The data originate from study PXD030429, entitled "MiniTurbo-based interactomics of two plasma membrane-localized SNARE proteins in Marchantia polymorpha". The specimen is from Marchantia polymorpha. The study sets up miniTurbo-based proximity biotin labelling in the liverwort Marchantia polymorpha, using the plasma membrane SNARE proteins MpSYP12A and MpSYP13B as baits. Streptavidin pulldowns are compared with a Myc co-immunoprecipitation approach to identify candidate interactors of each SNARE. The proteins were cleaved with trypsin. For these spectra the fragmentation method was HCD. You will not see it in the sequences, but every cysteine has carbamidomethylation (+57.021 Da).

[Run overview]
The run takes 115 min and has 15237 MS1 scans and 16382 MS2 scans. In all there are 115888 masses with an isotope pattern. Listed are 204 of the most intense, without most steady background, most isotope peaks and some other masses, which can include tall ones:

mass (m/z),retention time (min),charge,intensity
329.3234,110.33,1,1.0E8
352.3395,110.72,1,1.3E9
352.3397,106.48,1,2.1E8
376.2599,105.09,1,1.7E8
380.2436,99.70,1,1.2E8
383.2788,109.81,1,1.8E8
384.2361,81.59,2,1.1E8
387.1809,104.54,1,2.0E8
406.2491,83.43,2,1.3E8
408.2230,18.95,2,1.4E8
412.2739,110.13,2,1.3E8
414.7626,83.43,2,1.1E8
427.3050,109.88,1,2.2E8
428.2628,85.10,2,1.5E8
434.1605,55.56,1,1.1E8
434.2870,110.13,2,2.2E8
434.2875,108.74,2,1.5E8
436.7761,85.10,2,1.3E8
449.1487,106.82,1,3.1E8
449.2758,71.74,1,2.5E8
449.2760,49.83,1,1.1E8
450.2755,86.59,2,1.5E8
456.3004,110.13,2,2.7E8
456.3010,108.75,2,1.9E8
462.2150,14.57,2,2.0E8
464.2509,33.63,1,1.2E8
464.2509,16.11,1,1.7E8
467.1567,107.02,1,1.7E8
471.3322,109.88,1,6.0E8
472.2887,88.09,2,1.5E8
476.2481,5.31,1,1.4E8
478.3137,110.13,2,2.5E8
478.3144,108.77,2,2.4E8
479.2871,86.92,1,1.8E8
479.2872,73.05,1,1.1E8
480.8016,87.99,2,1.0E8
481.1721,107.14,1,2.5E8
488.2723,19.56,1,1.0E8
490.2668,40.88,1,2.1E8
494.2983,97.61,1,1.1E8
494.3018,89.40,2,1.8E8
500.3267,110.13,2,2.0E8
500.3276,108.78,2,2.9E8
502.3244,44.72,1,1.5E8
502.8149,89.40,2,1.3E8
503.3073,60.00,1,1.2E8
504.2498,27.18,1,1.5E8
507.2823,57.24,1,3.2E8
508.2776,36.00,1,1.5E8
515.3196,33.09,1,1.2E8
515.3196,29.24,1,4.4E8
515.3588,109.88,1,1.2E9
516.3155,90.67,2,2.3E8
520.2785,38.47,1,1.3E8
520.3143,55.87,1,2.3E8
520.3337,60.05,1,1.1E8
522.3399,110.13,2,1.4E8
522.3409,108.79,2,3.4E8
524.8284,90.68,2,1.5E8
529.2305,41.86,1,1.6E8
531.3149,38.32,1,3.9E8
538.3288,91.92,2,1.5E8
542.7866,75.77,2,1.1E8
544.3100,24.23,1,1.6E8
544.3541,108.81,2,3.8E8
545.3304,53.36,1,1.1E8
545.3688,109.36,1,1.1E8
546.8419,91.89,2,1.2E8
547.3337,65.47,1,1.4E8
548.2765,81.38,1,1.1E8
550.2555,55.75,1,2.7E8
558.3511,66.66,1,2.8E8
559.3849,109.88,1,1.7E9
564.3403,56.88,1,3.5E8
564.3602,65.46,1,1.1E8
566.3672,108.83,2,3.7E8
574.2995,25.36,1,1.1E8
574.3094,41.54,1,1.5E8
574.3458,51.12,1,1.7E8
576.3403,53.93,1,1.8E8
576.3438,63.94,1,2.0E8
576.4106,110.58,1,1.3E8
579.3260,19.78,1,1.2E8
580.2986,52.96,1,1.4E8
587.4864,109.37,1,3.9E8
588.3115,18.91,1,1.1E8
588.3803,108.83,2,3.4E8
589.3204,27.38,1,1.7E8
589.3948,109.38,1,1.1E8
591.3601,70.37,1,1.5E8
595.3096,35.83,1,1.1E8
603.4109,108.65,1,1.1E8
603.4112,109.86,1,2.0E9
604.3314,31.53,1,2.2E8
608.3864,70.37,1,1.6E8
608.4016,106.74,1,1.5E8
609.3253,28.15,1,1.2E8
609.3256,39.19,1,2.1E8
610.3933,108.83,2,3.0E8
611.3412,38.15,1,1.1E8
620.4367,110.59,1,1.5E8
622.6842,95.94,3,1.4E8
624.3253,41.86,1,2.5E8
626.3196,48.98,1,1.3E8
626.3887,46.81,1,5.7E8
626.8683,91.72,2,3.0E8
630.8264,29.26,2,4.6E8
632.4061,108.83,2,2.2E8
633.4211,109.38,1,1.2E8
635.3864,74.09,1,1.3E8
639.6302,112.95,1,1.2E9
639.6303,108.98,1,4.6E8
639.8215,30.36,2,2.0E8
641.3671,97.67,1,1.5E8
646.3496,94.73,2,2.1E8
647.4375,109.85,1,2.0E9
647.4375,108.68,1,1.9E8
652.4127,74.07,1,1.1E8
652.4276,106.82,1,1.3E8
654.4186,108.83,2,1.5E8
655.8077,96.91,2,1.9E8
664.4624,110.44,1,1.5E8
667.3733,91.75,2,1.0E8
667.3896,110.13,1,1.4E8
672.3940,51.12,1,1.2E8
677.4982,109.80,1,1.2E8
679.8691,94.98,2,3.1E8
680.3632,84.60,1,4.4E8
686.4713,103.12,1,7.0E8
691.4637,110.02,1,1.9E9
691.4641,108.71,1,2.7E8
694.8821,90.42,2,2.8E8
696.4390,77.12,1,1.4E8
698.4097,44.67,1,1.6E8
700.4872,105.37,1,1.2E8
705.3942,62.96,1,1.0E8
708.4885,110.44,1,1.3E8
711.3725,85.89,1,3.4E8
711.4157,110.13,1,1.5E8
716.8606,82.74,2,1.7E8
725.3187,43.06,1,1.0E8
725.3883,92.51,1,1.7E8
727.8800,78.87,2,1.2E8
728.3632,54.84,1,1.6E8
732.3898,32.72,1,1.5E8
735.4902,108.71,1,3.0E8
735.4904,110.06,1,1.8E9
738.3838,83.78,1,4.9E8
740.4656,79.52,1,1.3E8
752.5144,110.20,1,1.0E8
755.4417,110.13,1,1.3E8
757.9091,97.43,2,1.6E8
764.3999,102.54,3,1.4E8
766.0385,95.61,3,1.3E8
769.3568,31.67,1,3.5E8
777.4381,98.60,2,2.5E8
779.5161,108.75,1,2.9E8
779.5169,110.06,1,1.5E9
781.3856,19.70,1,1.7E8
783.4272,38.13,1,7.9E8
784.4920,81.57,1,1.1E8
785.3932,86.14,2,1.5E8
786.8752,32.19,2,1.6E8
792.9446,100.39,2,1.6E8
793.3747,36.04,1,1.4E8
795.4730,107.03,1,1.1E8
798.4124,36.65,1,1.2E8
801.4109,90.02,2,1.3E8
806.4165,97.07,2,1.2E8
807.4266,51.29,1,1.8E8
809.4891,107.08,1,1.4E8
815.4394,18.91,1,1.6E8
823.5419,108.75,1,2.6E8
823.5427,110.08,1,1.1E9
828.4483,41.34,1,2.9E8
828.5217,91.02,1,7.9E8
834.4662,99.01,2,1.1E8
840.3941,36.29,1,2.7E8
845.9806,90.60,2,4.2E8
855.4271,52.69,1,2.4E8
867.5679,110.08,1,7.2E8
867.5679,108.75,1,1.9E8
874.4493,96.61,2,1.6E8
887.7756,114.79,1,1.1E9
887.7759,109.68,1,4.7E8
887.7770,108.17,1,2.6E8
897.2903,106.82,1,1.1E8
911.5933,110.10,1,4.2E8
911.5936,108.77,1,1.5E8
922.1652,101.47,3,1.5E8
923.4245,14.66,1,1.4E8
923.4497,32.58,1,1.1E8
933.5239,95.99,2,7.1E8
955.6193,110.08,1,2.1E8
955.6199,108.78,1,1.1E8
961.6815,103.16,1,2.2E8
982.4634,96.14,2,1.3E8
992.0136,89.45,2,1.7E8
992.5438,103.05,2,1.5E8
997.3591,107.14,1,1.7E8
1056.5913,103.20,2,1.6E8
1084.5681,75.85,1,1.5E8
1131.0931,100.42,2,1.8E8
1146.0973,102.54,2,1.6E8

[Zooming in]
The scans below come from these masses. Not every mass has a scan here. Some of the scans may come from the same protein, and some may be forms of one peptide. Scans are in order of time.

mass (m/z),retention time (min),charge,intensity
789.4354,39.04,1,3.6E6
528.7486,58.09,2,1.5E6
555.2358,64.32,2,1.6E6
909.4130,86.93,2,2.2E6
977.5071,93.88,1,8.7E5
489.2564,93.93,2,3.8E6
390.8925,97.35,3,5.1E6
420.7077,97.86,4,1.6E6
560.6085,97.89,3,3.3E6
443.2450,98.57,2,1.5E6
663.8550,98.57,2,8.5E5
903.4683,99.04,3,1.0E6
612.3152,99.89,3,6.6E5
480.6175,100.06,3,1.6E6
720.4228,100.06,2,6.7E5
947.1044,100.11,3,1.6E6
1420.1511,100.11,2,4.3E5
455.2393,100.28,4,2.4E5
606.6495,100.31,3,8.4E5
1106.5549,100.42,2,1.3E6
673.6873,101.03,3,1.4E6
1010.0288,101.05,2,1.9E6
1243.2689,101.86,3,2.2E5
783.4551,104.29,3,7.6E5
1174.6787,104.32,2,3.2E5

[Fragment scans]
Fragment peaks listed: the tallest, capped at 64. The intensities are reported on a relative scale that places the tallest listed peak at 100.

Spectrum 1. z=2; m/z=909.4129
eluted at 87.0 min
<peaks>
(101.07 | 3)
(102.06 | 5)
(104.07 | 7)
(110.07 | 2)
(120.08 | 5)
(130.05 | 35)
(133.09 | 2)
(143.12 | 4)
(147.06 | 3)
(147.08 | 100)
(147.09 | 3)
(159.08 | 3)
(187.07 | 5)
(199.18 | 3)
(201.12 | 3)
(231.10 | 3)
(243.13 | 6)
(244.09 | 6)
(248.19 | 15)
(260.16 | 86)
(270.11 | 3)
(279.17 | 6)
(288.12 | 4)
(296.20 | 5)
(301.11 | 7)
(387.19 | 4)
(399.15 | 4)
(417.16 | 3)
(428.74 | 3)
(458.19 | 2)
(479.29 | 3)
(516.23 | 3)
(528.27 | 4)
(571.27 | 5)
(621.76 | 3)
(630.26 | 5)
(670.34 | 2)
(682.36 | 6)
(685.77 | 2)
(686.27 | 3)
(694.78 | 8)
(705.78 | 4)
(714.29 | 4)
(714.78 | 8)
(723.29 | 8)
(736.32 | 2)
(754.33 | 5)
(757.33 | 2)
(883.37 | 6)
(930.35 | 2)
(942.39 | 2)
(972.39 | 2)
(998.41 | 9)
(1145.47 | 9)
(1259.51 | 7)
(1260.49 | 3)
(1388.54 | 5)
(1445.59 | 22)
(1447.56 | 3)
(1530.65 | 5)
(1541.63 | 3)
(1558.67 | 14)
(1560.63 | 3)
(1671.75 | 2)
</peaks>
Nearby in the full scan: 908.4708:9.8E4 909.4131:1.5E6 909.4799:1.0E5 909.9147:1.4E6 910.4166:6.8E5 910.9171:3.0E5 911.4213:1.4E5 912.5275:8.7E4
Leading candidate: DATEVTHEDFNEGIIQ (confidence 0.99)
Peak identities:
101.07,imm Q
102.06,imm E
110.07,imm H
120.08,imm F
130.05,y1-NH3
147.08,y1
159.08,a2
187.07,b2
201.12,int. VT
231.10,int. TE
243.13,y2-NH3
244.09,int. NE
260.16,y2
270.11,b3-H2O
288.12,b3
301.11,int. NEG
399.15,b4-H2O
417.16,b4
516.23,b5
621.76,b11-NH3++
630.26,b11++
685.77,b12-H2O++
686.27,b12-NH3++
694.78,b12++
714.29,b13-H2O++
714.78,b13-NH3++
723.29,b13++
736.32,b7-H2O
754.33,b7
883.37,b8
998.41,b9
1145.47,b10
1259.51,b11
1388.54,b12
1445.59,b13
1541.63,b14-NH3
1558.67,b14
1671.75,b15

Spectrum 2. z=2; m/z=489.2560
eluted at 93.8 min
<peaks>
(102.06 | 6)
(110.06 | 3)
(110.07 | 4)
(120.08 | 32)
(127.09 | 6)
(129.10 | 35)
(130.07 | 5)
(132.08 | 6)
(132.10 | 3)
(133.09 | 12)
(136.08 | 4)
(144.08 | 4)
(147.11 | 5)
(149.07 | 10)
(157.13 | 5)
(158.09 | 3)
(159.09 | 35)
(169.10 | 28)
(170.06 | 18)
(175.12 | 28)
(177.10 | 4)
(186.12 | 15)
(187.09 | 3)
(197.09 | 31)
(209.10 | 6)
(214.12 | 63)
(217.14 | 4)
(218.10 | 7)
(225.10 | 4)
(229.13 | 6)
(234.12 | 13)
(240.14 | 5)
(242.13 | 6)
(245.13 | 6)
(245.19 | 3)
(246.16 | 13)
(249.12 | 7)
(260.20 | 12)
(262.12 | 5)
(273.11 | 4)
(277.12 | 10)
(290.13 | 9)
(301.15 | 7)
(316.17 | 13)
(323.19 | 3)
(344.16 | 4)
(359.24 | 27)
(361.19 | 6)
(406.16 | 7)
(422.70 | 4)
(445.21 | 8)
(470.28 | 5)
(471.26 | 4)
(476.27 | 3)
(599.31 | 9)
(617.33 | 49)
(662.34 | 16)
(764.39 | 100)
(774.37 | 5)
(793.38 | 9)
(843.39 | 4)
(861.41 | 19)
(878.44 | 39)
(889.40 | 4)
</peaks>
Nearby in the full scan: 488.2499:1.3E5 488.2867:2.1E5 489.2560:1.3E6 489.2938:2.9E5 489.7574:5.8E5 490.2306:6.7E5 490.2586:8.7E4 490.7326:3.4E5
Leading candidate: VNFEELAR (confidence 0.99)
Peak identities:
102.06,imm E
120.08,imm F
158.09,y1-NH3
175.12,y1
186.12,a2
197.09,b2-NH3
214.12,b2
229.13,y2-NH3
234.12,int. NF-CO
246.16,y2
249.12,int. FE-CO
262.12,int. NF
277.12,int. FE
344.16,b3-NH3
359.24,y3
361.19,b3
406.16,int. FEE
470.28,y4-H2O
471.26,y4-NH3
599.31,y5-H2O
617.33,y5
764.39,y6
861.41,y7-NH3
878.44,y7

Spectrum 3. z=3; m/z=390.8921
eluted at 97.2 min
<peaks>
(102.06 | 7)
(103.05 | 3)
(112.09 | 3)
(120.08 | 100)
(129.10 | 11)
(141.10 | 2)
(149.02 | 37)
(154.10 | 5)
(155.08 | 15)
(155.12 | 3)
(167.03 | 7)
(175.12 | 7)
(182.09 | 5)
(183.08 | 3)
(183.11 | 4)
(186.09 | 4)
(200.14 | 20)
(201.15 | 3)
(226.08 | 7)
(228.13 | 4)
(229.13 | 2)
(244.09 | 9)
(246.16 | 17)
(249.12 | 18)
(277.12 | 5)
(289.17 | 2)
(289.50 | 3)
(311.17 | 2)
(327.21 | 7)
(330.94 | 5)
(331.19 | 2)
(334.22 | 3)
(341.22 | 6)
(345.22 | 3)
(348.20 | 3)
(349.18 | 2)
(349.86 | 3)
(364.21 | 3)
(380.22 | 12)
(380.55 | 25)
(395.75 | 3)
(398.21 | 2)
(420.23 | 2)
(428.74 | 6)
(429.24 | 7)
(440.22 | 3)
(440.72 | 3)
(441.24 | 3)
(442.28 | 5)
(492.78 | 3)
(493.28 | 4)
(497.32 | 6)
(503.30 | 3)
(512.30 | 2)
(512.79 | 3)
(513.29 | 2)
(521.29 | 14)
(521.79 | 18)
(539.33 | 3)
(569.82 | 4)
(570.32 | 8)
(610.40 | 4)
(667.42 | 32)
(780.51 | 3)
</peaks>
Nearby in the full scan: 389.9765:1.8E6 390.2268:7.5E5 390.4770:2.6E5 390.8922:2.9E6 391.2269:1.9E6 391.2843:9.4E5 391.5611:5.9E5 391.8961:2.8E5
Leading candidate: FENIGIRPPK (confidence 0.99)
Peak identities:
102.06,imm E
112.09,imm R-NH3
120.08,imm F
129.10,y1-H2O
249.12,a2
277.12,b2
327.21,int. GIR
334.22,y6++
341.22,y3
497.32,y4
503.30,y9-H2O++
512.30,y9++
610.40,y5
667.42,y6
780.51,y7

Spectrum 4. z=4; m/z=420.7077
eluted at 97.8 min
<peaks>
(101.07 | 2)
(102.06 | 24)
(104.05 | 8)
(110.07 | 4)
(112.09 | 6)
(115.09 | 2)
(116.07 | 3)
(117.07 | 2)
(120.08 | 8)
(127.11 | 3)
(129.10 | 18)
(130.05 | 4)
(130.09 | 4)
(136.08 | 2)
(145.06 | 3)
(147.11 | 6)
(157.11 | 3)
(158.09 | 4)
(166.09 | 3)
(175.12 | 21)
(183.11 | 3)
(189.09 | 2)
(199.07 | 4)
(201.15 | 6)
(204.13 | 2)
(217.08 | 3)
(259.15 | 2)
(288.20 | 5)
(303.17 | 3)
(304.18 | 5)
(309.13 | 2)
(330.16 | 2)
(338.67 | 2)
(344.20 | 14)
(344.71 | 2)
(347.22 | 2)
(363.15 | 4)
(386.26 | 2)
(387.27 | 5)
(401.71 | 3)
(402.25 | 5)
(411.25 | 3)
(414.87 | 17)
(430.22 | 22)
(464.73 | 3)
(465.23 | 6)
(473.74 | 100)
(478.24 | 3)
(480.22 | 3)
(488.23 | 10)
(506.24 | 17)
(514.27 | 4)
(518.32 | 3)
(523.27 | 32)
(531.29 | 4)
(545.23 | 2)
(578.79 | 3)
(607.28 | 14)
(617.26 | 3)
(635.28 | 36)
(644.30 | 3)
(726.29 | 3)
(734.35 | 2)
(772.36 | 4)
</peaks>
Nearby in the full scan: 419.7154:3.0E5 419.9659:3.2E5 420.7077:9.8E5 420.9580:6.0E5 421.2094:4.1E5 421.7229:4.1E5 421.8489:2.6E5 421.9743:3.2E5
Leading candidate: RFDSEVSGDREVQR (confidence 0.99)
Peak identities:
101.07,imm Q
102.06,imm E
112.09,imm R-NH3
117.07,int. SG-CO
120.08,imm F
145.06,int. SG
157.11,y1-H2O
158.09,y1-NH3
175.12,y1
189.09,int. SE-CO
199.07,int. SE-H2O
217.08,int. SE
304.18,b2
309.13,b5-H2O++
344.20,y5++
401.71,y6++
402.25,y3
430.22,y7++
464.73,y8-H2O++
465.23,y8-NH3++
473.74,y8++
478.24,a4
488.23,b4-H2O
506.24,b4
523.27,y9++
531.29,y4
578.79,y10-H2O++
607.28,a5
617.26,b5-H2O
635.28,b5
734.35,b6

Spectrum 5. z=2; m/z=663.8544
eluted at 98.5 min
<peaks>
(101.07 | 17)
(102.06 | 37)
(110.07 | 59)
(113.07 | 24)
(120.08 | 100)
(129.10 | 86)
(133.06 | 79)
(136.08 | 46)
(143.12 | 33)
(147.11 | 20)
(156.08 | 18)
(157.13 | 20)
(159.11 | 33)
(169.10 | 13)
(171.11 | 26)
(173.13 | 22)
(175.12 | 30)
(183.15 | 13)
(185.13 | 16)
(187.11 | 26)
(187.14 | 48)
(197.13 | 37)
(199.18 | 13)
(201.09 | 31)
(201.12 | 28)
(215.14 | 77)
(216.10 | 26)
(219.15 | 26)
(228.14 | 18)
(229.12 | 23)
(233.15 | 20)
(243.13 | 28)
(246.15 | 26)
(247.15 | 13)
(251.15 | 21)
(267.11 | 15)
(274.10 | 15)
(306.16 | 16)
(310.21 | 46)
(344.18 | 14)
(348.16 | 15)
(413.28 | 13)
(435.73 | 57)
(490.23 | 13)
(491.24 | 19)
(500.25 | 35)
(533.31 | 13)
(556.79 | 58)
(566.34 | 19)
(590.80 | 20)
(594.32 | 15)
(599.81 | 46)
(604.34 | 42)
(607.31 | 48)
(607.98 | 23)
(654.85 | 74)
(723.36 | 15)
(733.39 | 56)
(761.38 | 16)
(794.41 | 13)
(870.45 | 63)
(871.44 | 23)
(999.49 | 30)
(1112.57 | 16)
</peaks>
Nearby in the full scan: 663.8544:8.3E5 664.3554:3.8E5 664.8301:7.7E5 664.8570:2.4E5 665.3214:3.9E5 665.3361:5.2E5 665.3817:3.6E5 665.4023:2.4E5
Leading candidate: LTLEHEATREK (confidence 0.99)
Peak identities:
102.06,imm E
110.07,imm H
129.10,y1-H2O
147.11,y1
187.14,a2
197.13,b2-H2O
201.09,int. EA
215.14,b2
243.13,int. LE
267.11,int. EH
310.21,b3-H2O
344.18,int. TLE
435.73,y7++
491.24,y8-H2O++
500.25,y8++
533.31,y4
556.79,y9++
590.80,b10++
594.32,b5
604.34,y5
607.31,y10++
654.85,parent-H2O++
723.36,b6
733.39,y6
794.41,b7
870.45,y7
999.49,y8
1112.57,y9

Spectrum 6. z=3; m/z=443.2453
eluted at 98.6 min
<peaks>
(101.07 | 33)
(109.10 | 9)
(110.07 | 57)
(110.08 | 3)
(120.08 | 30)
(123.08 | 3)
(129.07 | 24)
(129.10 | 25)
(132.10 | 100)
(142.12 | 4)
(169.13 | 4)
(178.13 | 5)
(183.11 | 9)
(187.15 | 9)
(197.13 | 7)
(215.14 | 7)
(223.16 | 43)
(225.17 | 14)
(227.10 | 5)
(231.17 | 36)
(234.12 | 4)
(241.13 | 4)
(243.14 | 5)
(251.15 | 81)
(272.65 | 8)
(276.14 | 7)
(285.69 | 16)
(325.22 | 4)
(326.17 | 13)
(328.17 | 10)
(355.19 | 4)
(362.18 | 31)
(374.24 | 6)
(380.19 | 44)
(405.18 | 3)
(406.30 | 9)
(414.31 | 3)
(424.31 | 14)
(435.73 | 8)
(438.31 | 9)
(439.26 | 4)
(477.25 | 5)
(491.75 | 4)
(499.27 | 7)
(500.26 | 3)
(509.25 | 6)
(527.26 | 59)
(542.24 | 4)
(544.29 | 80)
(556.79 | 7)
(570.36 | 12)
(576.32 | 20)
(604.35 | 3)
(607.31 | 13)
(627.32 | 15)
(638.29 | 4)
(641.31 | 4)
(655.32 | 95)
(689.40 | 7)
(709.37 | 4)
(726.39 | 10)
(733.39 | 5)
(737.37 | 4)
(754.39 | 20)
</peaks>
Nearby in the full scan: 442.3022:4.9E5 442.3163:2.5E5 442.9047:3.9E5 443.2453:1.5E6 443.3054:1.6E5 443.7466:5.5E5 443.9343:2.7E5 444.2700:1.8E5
Leading candidate: none found

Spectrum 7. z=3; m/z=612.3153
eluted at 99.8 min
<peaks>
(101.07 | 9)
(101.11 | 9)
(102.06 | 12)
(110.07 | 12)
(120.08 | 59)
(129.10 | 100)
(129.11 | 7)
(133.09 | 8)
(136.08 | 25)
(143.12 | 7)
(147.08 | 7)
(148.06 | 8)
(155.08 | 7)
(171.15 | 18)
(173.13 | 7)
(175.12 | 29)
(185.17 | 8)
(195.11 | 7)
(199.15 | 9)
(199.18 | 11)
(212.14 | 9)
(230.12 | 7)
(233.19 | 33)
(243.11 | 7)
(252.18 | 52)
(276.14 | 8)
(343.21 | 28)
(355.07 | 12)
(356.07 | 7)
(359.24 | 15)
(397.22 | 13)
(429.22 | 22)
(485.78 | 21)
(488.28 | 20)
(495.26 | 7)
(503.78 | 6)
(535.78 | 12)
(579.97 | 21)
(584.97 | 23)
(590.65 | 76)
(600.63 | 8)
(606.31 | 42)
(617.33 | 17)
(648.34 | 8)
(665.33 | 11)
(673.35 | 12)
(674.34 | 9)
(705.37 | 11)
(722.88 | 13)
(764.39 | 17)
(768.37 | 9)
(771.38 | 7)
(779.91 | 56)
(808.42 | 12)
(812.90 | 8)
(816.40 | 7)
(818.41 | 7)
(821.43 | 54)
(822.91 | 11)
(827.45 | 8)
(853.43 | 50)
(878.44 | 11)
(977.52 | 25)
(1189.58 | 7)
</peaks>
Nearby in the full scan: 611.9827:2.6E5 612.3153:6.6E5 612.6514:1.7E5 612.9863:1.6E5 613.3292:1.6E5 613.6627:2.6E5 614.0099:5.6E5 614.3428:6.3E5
Leading candidate: KM(ox)NVRPDVNFEELAR at M+1 (confidence 0.99)
Peak identities:
101.11,a1
102.06,imm E
120.08,imm F
175.12,y1
212.14,b2-CH4SO
276.14,b2
359.24,y3
429.22,b7++
488.28,y4
535.78,b9++
590.65,parent-CH4SO+++
606.31,parent-NH3+++
617.33,y5
673.35,y11++
722.88,y12++
764.39,y6
771.38,y13-NH3++
779.91,y13++
821.43,y14-CH4SO++
853.43,y14++
878.44,y7
977.52,y8
1189.58,y10

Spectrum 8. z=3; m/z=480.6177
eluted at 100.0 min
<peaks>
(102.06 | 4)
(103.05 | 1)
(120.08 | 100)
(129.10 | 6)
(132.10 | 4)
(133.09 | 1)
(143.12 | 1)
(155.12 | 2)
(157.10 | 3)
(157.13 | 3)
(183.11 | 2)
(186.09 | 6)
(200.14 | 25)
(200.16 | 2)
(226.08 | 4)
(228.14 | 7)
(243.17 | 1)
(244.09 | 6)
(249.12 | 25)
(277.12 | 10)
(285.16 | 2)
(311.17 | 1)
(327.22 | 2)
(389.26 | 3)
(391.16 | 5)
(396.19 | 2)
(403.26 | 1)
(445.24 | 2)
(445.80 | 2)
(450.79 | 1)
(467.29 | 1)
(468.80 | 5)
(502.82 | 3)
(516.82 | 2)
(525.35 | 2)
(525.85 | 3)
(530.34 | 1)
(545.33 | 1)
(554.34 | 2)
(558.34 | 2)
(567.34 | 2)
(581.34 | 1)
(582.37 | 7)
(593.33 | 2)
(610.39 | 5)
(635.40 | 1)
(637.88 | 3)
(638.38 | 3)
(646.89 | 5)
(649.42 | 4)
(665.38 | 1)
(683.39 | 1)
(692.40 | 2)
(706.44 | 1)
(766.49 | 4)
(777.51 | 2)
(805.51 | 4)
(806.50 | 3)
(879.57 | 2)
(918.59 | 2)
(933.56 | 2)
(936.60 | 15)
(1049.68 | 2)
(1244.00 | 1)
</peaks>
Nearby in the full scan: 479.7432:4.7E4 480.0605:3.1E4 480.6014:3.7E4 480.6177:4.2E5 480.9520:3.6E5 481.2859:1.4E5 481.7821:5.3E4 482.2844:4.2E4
Relative to scan 3, this peptide measures about 269.18 Da heavier. Shared peaks include that scan's b2. Shifted by that mass, divided by the ion's charge: that scan's y3 to 610.39 (y6 here), y4 to 766.49 (y7 here), y5 to 879.57 (y8 here), y6 to 936.60 (y9 here), y6++ to 468.80 (y9++ here).
Leading candidate: FENIGIRPPKGVL (confidence 0.99)
Peak identities:
102.06,imm E
120.08,imm F
129.10,int. GV-CO
132.10,y1
157.10,int. GV
200.14,int. NI-CO
226.08,int. EN-H2O
228.14,int. NI
244.09,int. EN
249.12,a2
277.12,b2
285.16,int. NIG
327.22,int. GIR
391.16,b3
468.80,y9++
525.35,y10++
582.37,y11++
610.39,y6
637.88,y12-H2O++
638.38,y12-NH3++
646.89,y12++
766.49,y7
879.57,y8
936.60,y9
1049.68,y10

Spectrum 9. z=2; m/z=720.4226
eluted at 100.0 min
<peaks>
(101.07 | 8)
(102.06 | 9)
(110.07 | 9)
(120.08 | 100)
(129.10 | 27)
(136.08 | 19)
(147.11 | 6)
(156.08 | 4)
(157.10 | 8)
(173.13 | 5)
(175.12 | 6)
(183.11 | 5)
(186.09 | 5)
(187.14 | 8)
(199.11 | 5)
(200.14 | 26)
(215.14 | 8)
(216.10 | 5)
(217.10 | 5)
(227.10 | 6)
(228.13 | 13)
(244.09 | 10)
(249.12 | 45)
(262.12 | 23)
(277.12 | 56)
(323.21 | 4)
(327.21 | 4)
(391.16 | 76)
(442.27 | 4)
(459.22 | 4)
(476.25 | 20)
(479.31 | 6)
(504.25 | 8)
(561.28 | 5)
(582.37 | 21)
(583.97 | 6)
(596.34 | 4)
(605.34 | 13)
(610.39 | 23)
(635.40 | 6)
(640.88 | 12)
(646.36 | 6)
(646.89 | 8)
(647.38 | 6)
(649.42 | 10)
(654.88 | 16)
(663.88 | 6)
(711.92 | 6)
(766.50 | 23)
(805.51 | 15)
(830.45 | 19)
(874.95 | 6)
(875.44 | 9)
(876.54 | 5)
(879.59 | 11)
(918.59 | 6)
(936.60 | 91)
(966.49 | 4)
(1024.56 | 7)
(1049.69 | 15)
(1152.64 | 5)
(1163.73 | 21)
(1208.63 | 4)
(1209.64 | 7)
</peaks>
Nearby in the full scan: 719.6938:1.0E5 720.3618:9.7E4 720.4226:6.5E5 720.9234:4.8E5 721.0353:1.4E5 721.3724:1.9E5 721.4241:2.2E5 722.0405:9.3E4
Same neutral mass as scan 8, in a different charge state and at about the same time. Recurring here: scan 8's b3, y6, y7, y8, y9, y10, y11++ and y12++.
Leading candidate: FENIGIRPPKGVL (confidence 0.99)
Peak identities:
102.06,imm E
120.08,imm F
129.10,int. GV-CO
157.10,int. GV
200.14,int. NI-CO
216.10,int. EN-CO
228.13,int. NI
244.09,int. EN
249.12,a2
277.12,b2
323.21,int. PPK
327.21,int. GIR
391.16,b3
476.25,a4
504.25,b4
561.28,b5
582.37,y11++
596.34,b11-H2O++
605.34,b11++
610.39,y6
646.36,b12-NH3++
646.89,y12++
654.88,b12++
711.92,parent-NH3++
766.50,y7
830.45,b7
879.59,y8
936.60,y9
1024.56,b9
1049.69,y10
1163.73,y11

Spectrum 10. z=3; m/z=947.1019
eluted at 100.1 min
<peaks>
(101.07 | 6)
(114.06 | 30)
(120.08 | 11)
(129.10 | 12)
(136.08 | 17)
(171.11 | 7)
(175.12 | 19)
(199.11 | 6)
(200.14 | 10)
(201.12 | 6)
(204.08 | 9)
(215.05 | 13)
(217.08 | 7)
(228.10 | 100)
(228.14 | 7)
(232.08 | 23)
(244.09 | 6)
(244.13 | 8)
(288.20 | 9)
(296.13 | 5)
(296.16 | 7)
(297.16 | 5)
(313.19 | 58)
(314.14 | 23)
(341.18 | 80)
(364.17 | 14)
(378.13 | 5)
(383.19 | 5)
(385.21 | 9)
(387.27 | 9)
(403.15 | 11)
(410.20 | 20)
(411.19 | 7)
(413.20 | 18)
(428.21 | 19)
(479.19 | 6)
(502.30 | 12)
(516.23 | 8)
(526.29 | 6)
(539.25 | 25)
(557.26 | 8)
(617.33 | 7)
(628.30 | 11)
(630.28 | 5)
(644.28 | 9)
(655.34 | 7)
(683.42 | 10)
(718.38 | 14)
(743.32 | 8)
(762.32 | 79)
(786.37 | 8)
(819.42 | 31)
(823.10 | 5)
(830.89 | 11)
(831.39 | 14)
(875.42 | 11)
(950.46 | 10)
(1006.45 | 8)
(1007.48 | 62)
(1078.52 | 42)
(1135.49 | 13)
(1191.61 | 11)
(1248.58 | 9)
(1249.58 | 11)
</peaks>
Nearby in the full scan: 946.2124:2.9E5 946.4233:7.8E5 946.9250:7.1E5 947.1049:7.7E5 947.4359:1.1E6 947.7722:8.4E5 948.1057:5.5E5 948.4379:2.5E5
Leading candidate: (ac)-ANISEADIFDDATDQLAGMTTDDVLR (confidence 0.99)
Peak identities:
101.07,imm Q
114.06,b1
120.08,imm F
175.12,y1
200.14,int. NI-CO
201.12,int. IS
217.08,int. SE
228.10,b2
228.14,int. NI
244.09,int. DQ
288.20,y2
313.19,a3
341.18,b3
378.13,int. FDD
387.27,y3
403.15,int. SEAD
410.20,b4-H2O
411.19,b4-NH3
428.21,b4
502.30,y4
539.25,b5-H2O
557.26,b5
617.33,y5
628.30,b6
718.38,y6
743.32,b7
819.42,y7
950.46,y8
1007.48,y9
1078.52,y10
1191.61,y11

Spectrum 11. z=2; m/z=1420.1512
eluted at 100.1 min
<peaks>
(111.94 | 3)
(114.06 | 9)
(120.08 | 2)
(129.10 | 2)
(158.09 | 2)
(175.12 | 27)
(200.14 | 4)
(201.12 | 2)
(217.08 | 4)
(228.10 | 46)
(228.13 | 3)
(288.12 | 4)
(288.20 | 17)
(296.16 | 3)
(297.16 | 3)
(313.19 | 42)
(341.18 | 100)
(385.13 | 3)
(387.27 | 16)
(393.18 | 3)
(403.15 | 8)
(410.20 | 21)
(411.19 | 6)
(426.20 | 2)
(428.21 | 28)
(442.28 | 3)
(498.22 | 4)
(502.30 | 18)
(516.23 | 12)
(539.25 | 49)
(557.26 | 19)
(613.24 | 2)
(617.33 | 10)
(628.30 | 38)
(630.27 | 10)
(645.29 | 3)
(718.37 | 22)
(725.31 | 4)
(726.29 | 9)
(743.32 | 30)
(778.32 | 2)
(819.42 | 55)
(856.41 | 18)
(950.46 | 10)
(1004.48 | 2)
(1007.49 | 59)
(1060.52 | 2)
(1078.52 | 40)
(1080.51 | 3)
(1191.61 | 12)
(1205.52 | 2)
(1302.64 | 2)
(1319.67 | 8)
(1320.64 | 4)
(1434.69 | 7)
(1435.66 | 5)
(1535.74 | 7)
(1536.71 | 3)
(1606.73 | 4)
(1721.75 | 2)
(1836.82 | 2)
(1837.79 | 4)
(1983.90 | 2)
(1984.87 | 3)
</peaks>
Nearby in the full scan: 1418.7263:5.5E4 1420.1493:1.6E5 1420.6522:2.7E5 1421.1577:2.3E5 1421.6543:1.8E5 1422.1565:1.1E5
Same neutral mass as scan 10, at another charge and at about the same time. The peaks in common include that scan's y4, y5, y6, y7, y8, y9, y10 and y11.
Leading candidate: (ac)-ANISEADIFDDATDQLAGMTTDDVLR (confidence 0.99)
Peak identities:
114.06,b1
120.08,imm F
158.09,y1-NH3
175.12,y1
200.14,int. NI-CO
201.12,int. IS
217.08,int. SE
228.10,b2
228.13,int. NI
288.12,int. SEA
288.20,y2
313.19,a3
341.18,b3
387.27,y3
403.15,int. SEAD
410.20,b4-H2O
411.19,b4-NH3
428.21,b4
502.30,y4
539.25,b5-H2O
557.26,b5
617.33,y5
628.30,b6
718.37,y6
725.31,b7-H2O
726.29,b7-NH3
743.32,b7
819.42,y7
856.41,b8
950.46,y8
1007.49,y9
1060.52,y10-H2O
1078.52,y10
1191.61,y11
1302.64,y12-NH3
1319.67,y12
1434.69,y13
1535.74,y14
1836.82,y17
1983.90,y18

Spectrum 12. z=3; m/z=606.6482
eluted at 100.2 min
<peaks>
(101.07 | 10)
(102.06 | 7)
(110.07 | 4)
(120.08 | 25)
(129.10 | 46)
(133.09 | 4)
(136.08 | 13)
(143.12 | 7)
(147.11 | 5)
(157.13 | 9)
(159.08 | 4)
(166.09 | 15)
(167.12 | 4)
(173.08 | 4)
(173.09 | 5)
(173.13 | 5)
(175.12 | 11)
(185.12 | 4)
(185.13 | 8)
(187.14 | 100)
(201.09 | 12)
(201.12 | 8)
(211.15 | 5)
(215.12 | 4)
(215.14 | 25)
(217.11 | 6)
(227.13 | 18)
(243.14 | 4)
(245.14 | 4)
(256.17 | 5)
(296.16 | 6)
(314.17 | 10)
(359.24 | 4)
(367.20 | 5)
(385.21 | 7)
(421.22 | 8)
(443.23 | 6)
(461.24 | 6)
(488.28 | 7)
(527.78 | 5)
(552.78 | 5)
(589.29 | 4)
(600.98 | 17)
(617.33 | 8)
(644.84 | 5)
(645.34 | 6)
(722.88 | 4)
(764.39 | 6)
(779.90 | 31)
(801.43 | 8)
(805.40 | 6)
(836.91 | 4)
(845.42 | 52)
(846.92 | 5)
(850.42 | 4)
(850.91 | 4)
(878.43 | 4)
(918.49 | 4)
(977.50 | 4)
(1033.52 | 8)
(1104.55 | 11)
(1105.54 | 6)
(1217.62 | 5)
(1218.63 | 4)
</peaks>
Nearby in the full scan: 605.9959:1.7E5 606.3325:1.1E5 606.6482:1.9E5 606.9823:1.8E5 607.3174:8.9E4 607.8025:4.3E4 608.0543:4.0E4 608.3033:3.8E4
Relative to scan 2, the neutral mass is about 840.43 Da heavier. The peaks in common include scan 2's y1, y3, y5, y6 and y7.
Leading candidate: KMNVRPDVNFEELAR (confidence 0.99)
Peak identities:
102.06,imm E
120.08,imm F
175.12,y1
296.16,int. ELA-H2O
314.17,int. ELA
359.24,y3
421.22,b7++
488.28,y4
527.78,b9++
600.98,parent-NH3+++
617.33,y5
722.88,y12++
764.39,y6
779.90,y13++
836.91,y14-NH3++
845.42,y14++
878.43,y7
977.50,y8

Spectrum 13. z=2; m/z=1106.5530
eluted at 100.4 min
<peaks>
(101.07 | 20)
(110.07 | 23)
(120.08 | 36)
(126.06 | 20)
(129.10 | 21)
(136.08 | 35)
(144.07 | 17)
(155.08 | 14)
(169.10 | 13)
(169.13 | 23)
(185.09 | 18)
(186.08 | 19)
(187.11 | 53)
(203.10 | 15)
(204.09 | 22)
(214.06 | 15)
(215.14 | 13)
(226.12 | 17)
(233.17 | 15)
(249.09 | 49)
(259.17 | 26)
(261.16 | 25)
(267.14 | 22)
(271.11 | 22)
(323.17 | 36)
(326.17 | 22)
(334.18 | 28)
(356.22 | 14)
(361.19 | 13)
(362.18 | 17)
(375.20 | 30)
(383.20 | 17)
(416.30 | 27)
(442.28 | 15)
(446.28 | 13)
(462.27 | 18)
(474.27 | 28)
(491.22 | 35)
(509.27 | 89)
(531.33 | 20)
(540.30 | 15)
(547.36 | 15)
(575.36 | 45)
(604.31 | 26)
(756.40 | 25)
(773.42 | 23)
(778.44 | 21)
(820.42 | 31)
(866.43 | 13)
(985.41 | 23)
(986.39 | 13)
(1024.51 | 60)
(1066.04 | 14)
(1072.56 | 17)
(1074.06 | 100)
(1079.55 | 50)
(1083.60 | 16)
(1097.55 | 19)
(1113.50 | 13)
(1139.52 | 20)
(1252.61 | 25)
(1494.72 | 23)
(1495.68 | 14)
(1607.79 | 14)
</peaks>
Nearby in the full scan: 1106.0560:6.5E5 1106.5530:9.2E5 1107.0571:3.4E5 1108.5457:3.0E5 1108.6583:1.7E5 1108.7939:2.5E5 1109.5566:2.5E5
Leading candidate: TM(ox)LELLNQLDGFSSDDRIK at M+1 (confidence 0.99)
Peak identities:
101.07,imm Q
120.08,imm F
129.10,y1-H2O
185.09,b2-CH4SO
249.09,b2
334.18,a3
362.18,b3
416.30,y3
491.22,b4
531.33,y4
604.31,b5
820.42,y7
1024.51,y9
1072.56,b9
1074.06,parent-CH4SO++
1097.55,parent-NH3++
1139.52,y10
1252.61,y11
1494.72,y13
1607.79,y14

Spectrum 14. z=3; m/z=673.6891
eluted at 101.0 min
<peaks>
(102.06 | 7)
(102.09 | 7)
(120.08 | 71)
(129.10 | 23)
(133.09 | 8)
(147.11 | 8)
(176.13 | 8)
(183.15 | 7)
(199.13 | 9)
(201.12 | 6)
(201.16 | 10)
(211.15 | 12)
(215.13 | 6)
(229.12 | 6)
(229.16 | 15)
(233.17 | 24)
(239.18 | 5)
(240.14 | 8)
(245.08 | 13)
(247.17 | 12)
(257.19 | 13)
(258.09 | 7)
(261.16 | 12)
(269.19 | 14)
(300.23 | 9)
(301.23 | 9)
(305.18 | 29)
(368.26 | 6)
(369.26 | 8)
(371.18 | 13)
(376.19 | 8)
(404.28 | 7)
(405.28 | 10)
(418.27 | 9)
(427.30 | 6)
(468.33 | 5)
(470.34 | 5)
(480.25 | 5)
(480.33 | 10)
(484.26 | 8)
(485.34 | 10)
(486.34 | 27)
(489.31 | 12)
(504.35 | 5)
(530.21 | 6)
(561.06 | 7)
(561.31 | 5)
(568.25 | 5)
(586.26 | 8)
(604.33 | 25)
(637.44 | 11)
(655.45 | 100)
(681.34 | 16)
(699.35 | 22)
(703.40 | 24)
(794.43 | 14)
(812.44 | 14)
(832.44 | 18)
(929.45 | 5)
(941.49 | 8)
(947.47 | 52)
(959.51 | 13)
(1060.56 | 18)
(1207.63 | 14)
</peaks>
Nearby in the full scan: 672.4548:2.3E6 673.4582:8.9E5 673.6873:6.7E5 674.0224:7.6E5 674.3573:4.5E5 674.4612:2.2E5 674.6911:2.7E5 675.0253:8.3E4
Leading candidate: EKAPCIIFIDEVDAIGTK (confidence 0.99)
Peak identities:
102.06,a1
120.08,imm F
129.10,y1-H2O
147.11,y1
201.12,y4-NH3++
229.12,int. ID
233.17,int. IF-CO
240.14,b2-H2O
245.08,int. DE
258.09,int. PC
261.16,int. IF
305.18,y3
371.18,int. PCI
376.19,int. FID
418.27,y4
480.25,b8++
484.26,int. PCII
489.31,y5
568.25,b5-H2O
586.26,b5
604.33,y6
681.34,b6-H2O
699.35,b6
703.40,y7
794.43,b7-H2O
812.44,b7
832.44,y8
929.45,y9-H2O
941.49,b8-H2O
947.47,y9
959.51,b8
1060.56,y10
1207.63,y11

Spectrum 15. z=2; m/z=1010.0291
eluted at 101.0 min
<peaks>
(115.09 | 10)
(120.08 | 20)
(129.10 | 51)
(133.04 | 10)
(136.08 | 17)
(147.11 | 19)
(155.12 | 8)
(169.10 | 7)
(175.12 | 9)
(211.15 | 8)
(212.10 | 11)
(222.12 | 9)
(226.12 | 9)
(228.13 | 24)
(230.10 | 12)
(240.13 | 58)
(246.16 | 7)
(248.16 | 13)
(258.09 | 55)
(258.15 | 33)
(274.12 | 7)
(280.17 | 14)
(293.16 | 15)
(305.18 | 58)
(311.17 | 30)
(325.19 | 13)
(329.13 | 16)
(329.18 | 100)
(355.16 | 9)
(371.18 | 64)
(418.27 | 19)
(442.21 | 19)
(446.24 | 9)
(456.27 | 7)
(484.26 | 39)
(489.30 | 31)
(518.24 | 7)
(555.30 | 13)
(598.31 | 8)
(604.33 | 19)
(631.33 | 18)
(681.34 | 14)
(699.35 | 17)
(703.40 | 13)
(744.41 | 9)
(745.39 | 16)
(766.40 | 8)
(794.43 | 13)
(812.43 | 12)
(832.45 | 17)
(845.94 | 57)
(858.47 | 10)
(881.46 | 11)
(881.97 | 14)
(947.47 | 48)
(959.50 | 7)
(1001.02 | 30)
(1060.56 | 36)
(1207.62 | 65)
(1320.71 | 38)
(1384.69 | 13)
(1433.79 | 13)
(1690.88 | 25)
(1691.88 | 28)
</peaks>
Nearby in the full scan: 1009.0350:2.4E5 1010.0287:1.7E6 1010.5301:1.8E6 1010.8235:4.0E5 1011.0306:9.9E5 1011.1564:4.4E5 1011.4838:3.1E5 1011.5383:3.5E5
The same neutral mass as scan 14, at another charge and at about the same time. The peaks in common include that scan's y4, y5, y6, y7, y8, y9, y10 and y11.
Leading candidate: EKAPCIIFIDEVDAIGTK (confidence 0.99)
Peak identities:
120.08,imm F
129.10,y1-H2O
133.04,imm C(cam)
147.11,y1
169.10,int. AP
230.10,int. PC-CO
240.13,b2-H2O
248.16,y2
258.09,int. PC
258.15,b2
274.12,int. CI
305.18,y3
311.17,b3-H2O
329.13,int. APC
329.18,b3
371.18,int. PCI
418.27,y4
442.21,int. APCI
484.26,int. PCII
489.30,y5
604.33,y6
631.33,int. PCIIF
681.34,b6-H2O
699.35,b6
703.40,y7
744.41,int. PCIIFI
794.43,b7-H2O
812.43,b7
832.45,y8
845.94,y15++
881.46,y16++
881.97,y16++ 13C
947.47,y9
959.50,b8
1001.02,parent-H2O++
1060.56,y10
1207.62,y11
1320.71,y12
1433.79,y13
1690.88,y15
1691.88,y15 13C
Looks chimeric with: AAESLADPQEYPNLFPDWQLALDAEAR, 3+, precursor 1010.82. Ions: y1 175.12, y2 246.16, y4 446.24, y7 745.39, y8 858.47, y12 1384.69

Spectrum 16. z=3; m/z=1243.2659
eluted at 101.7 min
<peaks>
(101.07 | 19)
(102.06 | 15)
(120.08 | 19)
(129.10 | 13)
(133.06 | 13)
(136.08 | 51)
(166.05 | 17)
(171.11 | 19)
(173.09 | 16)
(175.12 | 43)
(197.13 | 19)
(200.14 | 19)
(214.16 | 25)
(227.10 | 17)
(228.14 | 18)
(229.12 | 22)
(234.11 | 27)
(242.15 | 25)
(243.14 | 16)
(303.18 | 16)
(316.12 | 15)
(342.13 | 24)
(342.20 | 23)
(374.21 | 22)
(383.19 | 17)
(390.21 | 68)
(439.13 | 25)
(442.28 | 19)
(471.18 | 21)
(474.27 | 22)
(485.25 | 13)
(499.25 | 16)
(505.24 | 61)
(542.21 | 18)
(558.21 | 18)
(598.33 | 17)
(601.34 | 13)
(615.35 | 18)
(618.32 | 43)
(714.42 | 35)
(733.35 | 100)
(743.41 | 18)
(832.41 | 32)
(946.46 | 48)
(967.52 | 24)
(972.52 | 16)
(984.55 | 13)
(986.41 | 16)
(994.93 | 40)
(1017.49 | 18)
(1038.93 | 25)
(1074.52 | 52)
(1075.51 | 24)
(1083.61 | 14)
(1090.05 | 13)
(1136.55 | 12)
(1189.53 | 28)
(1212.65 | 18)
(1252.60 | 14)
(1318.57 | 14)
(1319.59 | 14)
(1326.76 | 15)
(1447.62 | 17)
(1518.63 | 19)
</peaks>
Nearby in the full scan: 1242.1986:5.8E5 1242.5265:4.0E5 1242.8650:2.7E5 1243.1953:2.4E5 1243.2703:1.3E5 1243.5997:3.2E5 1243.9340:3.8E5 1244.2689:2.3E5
Leading candidate: QLPYLVGNVVEILDVSPEDEAEEDGANVDLDSQR (confidence 0.99)
Peak identities:
101.07,a1
102.06,imm E
136.08,imm Y
175.12,y1
214.16,a2
227.10,int. PE
229.12,int. VE
242.15,b2
243.14,int. EI
303.18,y2
316.12,int. DEA
342.13,int. PED
342.20,int. VEI
374.21,int. LPY
390.21,y3
471.18,int. PEDE
485.25,b4-NH3
505.24,y4
542.21,int. PEDEA
598.33,b5-NH3
615.35,b5
618.32,y5
714.42,b6
733.35,y6
832.41,y7
946.46,y8
967.52,b9-NH3
984.55,b9
986.41,y18-NH3++
994.93,y18++
1017.49,y9
1074.52,y10
1083.61,b10
1189.53,y11
1212.65,b11
1318.57,y12
1447.62,y13

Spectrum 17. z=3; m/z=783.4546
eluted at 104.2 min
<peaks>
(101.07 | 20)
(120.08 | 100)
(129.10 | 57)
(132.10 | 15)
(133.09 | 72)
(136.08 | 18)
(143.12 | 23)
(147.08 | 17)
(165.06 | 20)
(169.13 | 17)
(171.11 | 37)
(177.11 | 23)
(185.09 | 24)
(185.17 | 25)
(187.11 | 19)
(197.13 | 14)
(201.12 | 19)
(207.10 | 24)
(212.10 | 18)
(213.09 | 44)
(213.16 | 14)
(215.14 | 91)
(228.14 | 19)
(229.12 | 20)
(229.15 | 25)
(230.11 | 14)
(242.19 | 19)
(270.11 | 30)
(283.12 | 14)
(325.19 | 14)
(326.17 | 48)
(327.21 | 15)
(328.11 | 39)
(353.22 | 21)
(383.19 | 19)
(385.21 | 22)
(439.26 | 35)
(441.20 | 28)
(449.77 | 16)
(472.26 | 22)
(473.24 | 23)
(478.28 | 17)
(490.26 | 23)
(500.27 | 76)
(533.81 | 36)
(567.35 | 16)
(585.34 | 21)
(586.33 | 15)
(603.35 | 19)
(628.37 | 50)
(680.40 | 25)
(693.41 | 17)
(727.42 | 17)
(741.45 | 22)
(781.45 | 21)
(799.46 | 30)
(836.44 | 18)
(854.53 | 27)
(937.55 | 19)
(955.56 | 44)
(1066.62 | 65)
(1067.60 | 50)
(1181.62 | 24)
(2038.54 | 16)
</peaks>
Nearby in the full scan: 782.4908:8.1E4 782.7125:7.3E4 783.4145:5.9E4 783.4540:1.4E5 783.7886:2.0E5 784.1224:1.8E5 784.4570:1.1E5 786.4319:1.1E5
Leading candidate: QTIFLPVVGLVDPDILKPGDLV (confidence 0.99)
Peak identities:
101.07,a1
120.08,imm F
143.12,int. GL-CO
169.13,int. PV-CO
171.11,int. GL
197.13,int. PV
201.12,int. DI-CO
212.10,b2-H2O
213.09,b2-NH3
215.14,int. TI
229.12,int. DI
230.11,b2
242.19,int. LK
270.11,int. PGD
325.19,b3-H2O
326.17,b3-NH3
328.11,int. DPD
383.19,int. PGDL
385.21,y4-H2O
439.26,int. PDIL
441.20,int. DPDI
472.26,b4-H2O
473.24,b4-NH3
490.26,b4
500.27,y5
533.81,y10++
567.35,int. PDILK
585.34,b5-H2O
586.33,b5-NH3
603.35,b5
628.37,y6
741.45,y7
781.45,b7-H2O
799.46,b7
854.53,y8
937.55,b9-H2O
955.56,b9
1066.62,y10
1181.62,y11

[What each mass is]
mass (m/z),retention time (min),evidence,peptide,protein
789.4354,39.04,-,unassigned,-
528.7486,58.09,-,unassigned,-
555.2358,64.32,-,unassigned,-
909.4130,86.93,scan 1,DATEVTHEDFNEGIIQ,AAA+ ATPase domain-containing protein (A0A176WJA4)
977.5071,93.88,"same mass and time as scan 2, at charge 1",VNFEELAR,AAA+ ATPase domain-containing protein (A0A176WJA4)
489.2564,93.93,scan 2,VNFEELAR,AAA+ ATPase domain-containing protein (A0A176WJA4)
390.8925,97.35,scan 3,FENIGIRPPK,AAA+ ATPase domain-containing protein (A0A176WJA4)
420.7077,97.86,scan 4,RFDSEVSGDREVQR,AAA+ ATPase domain-containing protein (A0A176WJA4)
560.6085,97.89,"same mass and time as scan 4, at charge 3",RFDSEVSGDREVQR,AAA+ ATPase domain-containing protein (A0A176WJA4)
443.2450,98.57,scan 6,unassigned,-
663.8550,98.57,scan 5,LTLEHEATREK,AAA+ ATPase domain-containing protein (A0A176WJA4)
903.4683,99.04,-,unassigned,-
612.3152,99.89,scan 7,KM(ox)NVRPDVNFEELAR at M+1,AAA+ ATPase domain-containing protein (A0A176WJA4)
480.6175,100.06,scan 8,FENIGIRPPKGVL,AAA+ ATPase domain-containing protein (A0A176WJA4)
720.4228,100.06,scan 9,FENIGIRPPKGVL,AAA+ ATPase domain-containing protein (A0A176WJA4)
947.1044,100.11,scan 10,(ac)-ANISEADIFDDATDQLAGMTTDDVLR,AAA+ ATPase domain-containing protein (A0A176WJA4)
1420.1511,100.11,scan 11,(ac)-ANISEADIFDDATDQLAGMTTDDVLR,AAA+ ATPase domain-containing protein (A0A176WJA4)
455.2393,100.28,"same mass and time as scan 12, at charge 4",KMNVRPDVNFEELAR,AAA+ ATPase domain-containing protein (A0A176WJA4)
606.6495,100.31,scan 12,KMNVRPDVNFEELAR,AAA+ ATPase domain-containing protein (A0A176WJA4)
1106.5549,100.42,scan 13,TM(ox)LELLNQLDGFSSDDRIK at M+1,AAA+ ATPase domain-containing protein (A0A176WJA4)
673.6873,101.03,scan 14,EKAPCIIFIDEVDAIGTK,AAA+ ATPase domain-containing protein (A0A176WJA4)
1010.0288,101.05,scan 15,EKAPCIIFIDEVDAIGTK,AAA+ ATPase domain-containing protein (A0A176WJA4)
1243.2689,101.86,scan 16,QLPYLVGNVVEILDVSPEDEAEEDGANVDLDSQR,AAA+ ATPase domain-containing protein (A0A176WJA4)
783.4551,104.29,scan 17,QTIFLPVVGLVDPDILKPGDLV,AAA+ ATPase domain-containing protein (A0A176WJA4)
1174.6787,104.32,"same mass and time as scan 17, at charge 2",QTIFLPVVGLVDPDILKPGDLV,AAA+ ATPase domain-containing protein (A0A176WJA4)

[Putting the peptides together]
- Scans 1, 2, 3, 4, 5, 7, 8, 9, 10, 11, 12, 13, 14, 15, 16 and 17: 12 peptides of AAA+ ATPase domain-containing protein (AXG93_862s1010, A0A176WJA4). These scans cover residues 2-27, 46-56, 69-102, 115-136, 197-209, 262-312, 357-371 and 396-411 of its 424 residues.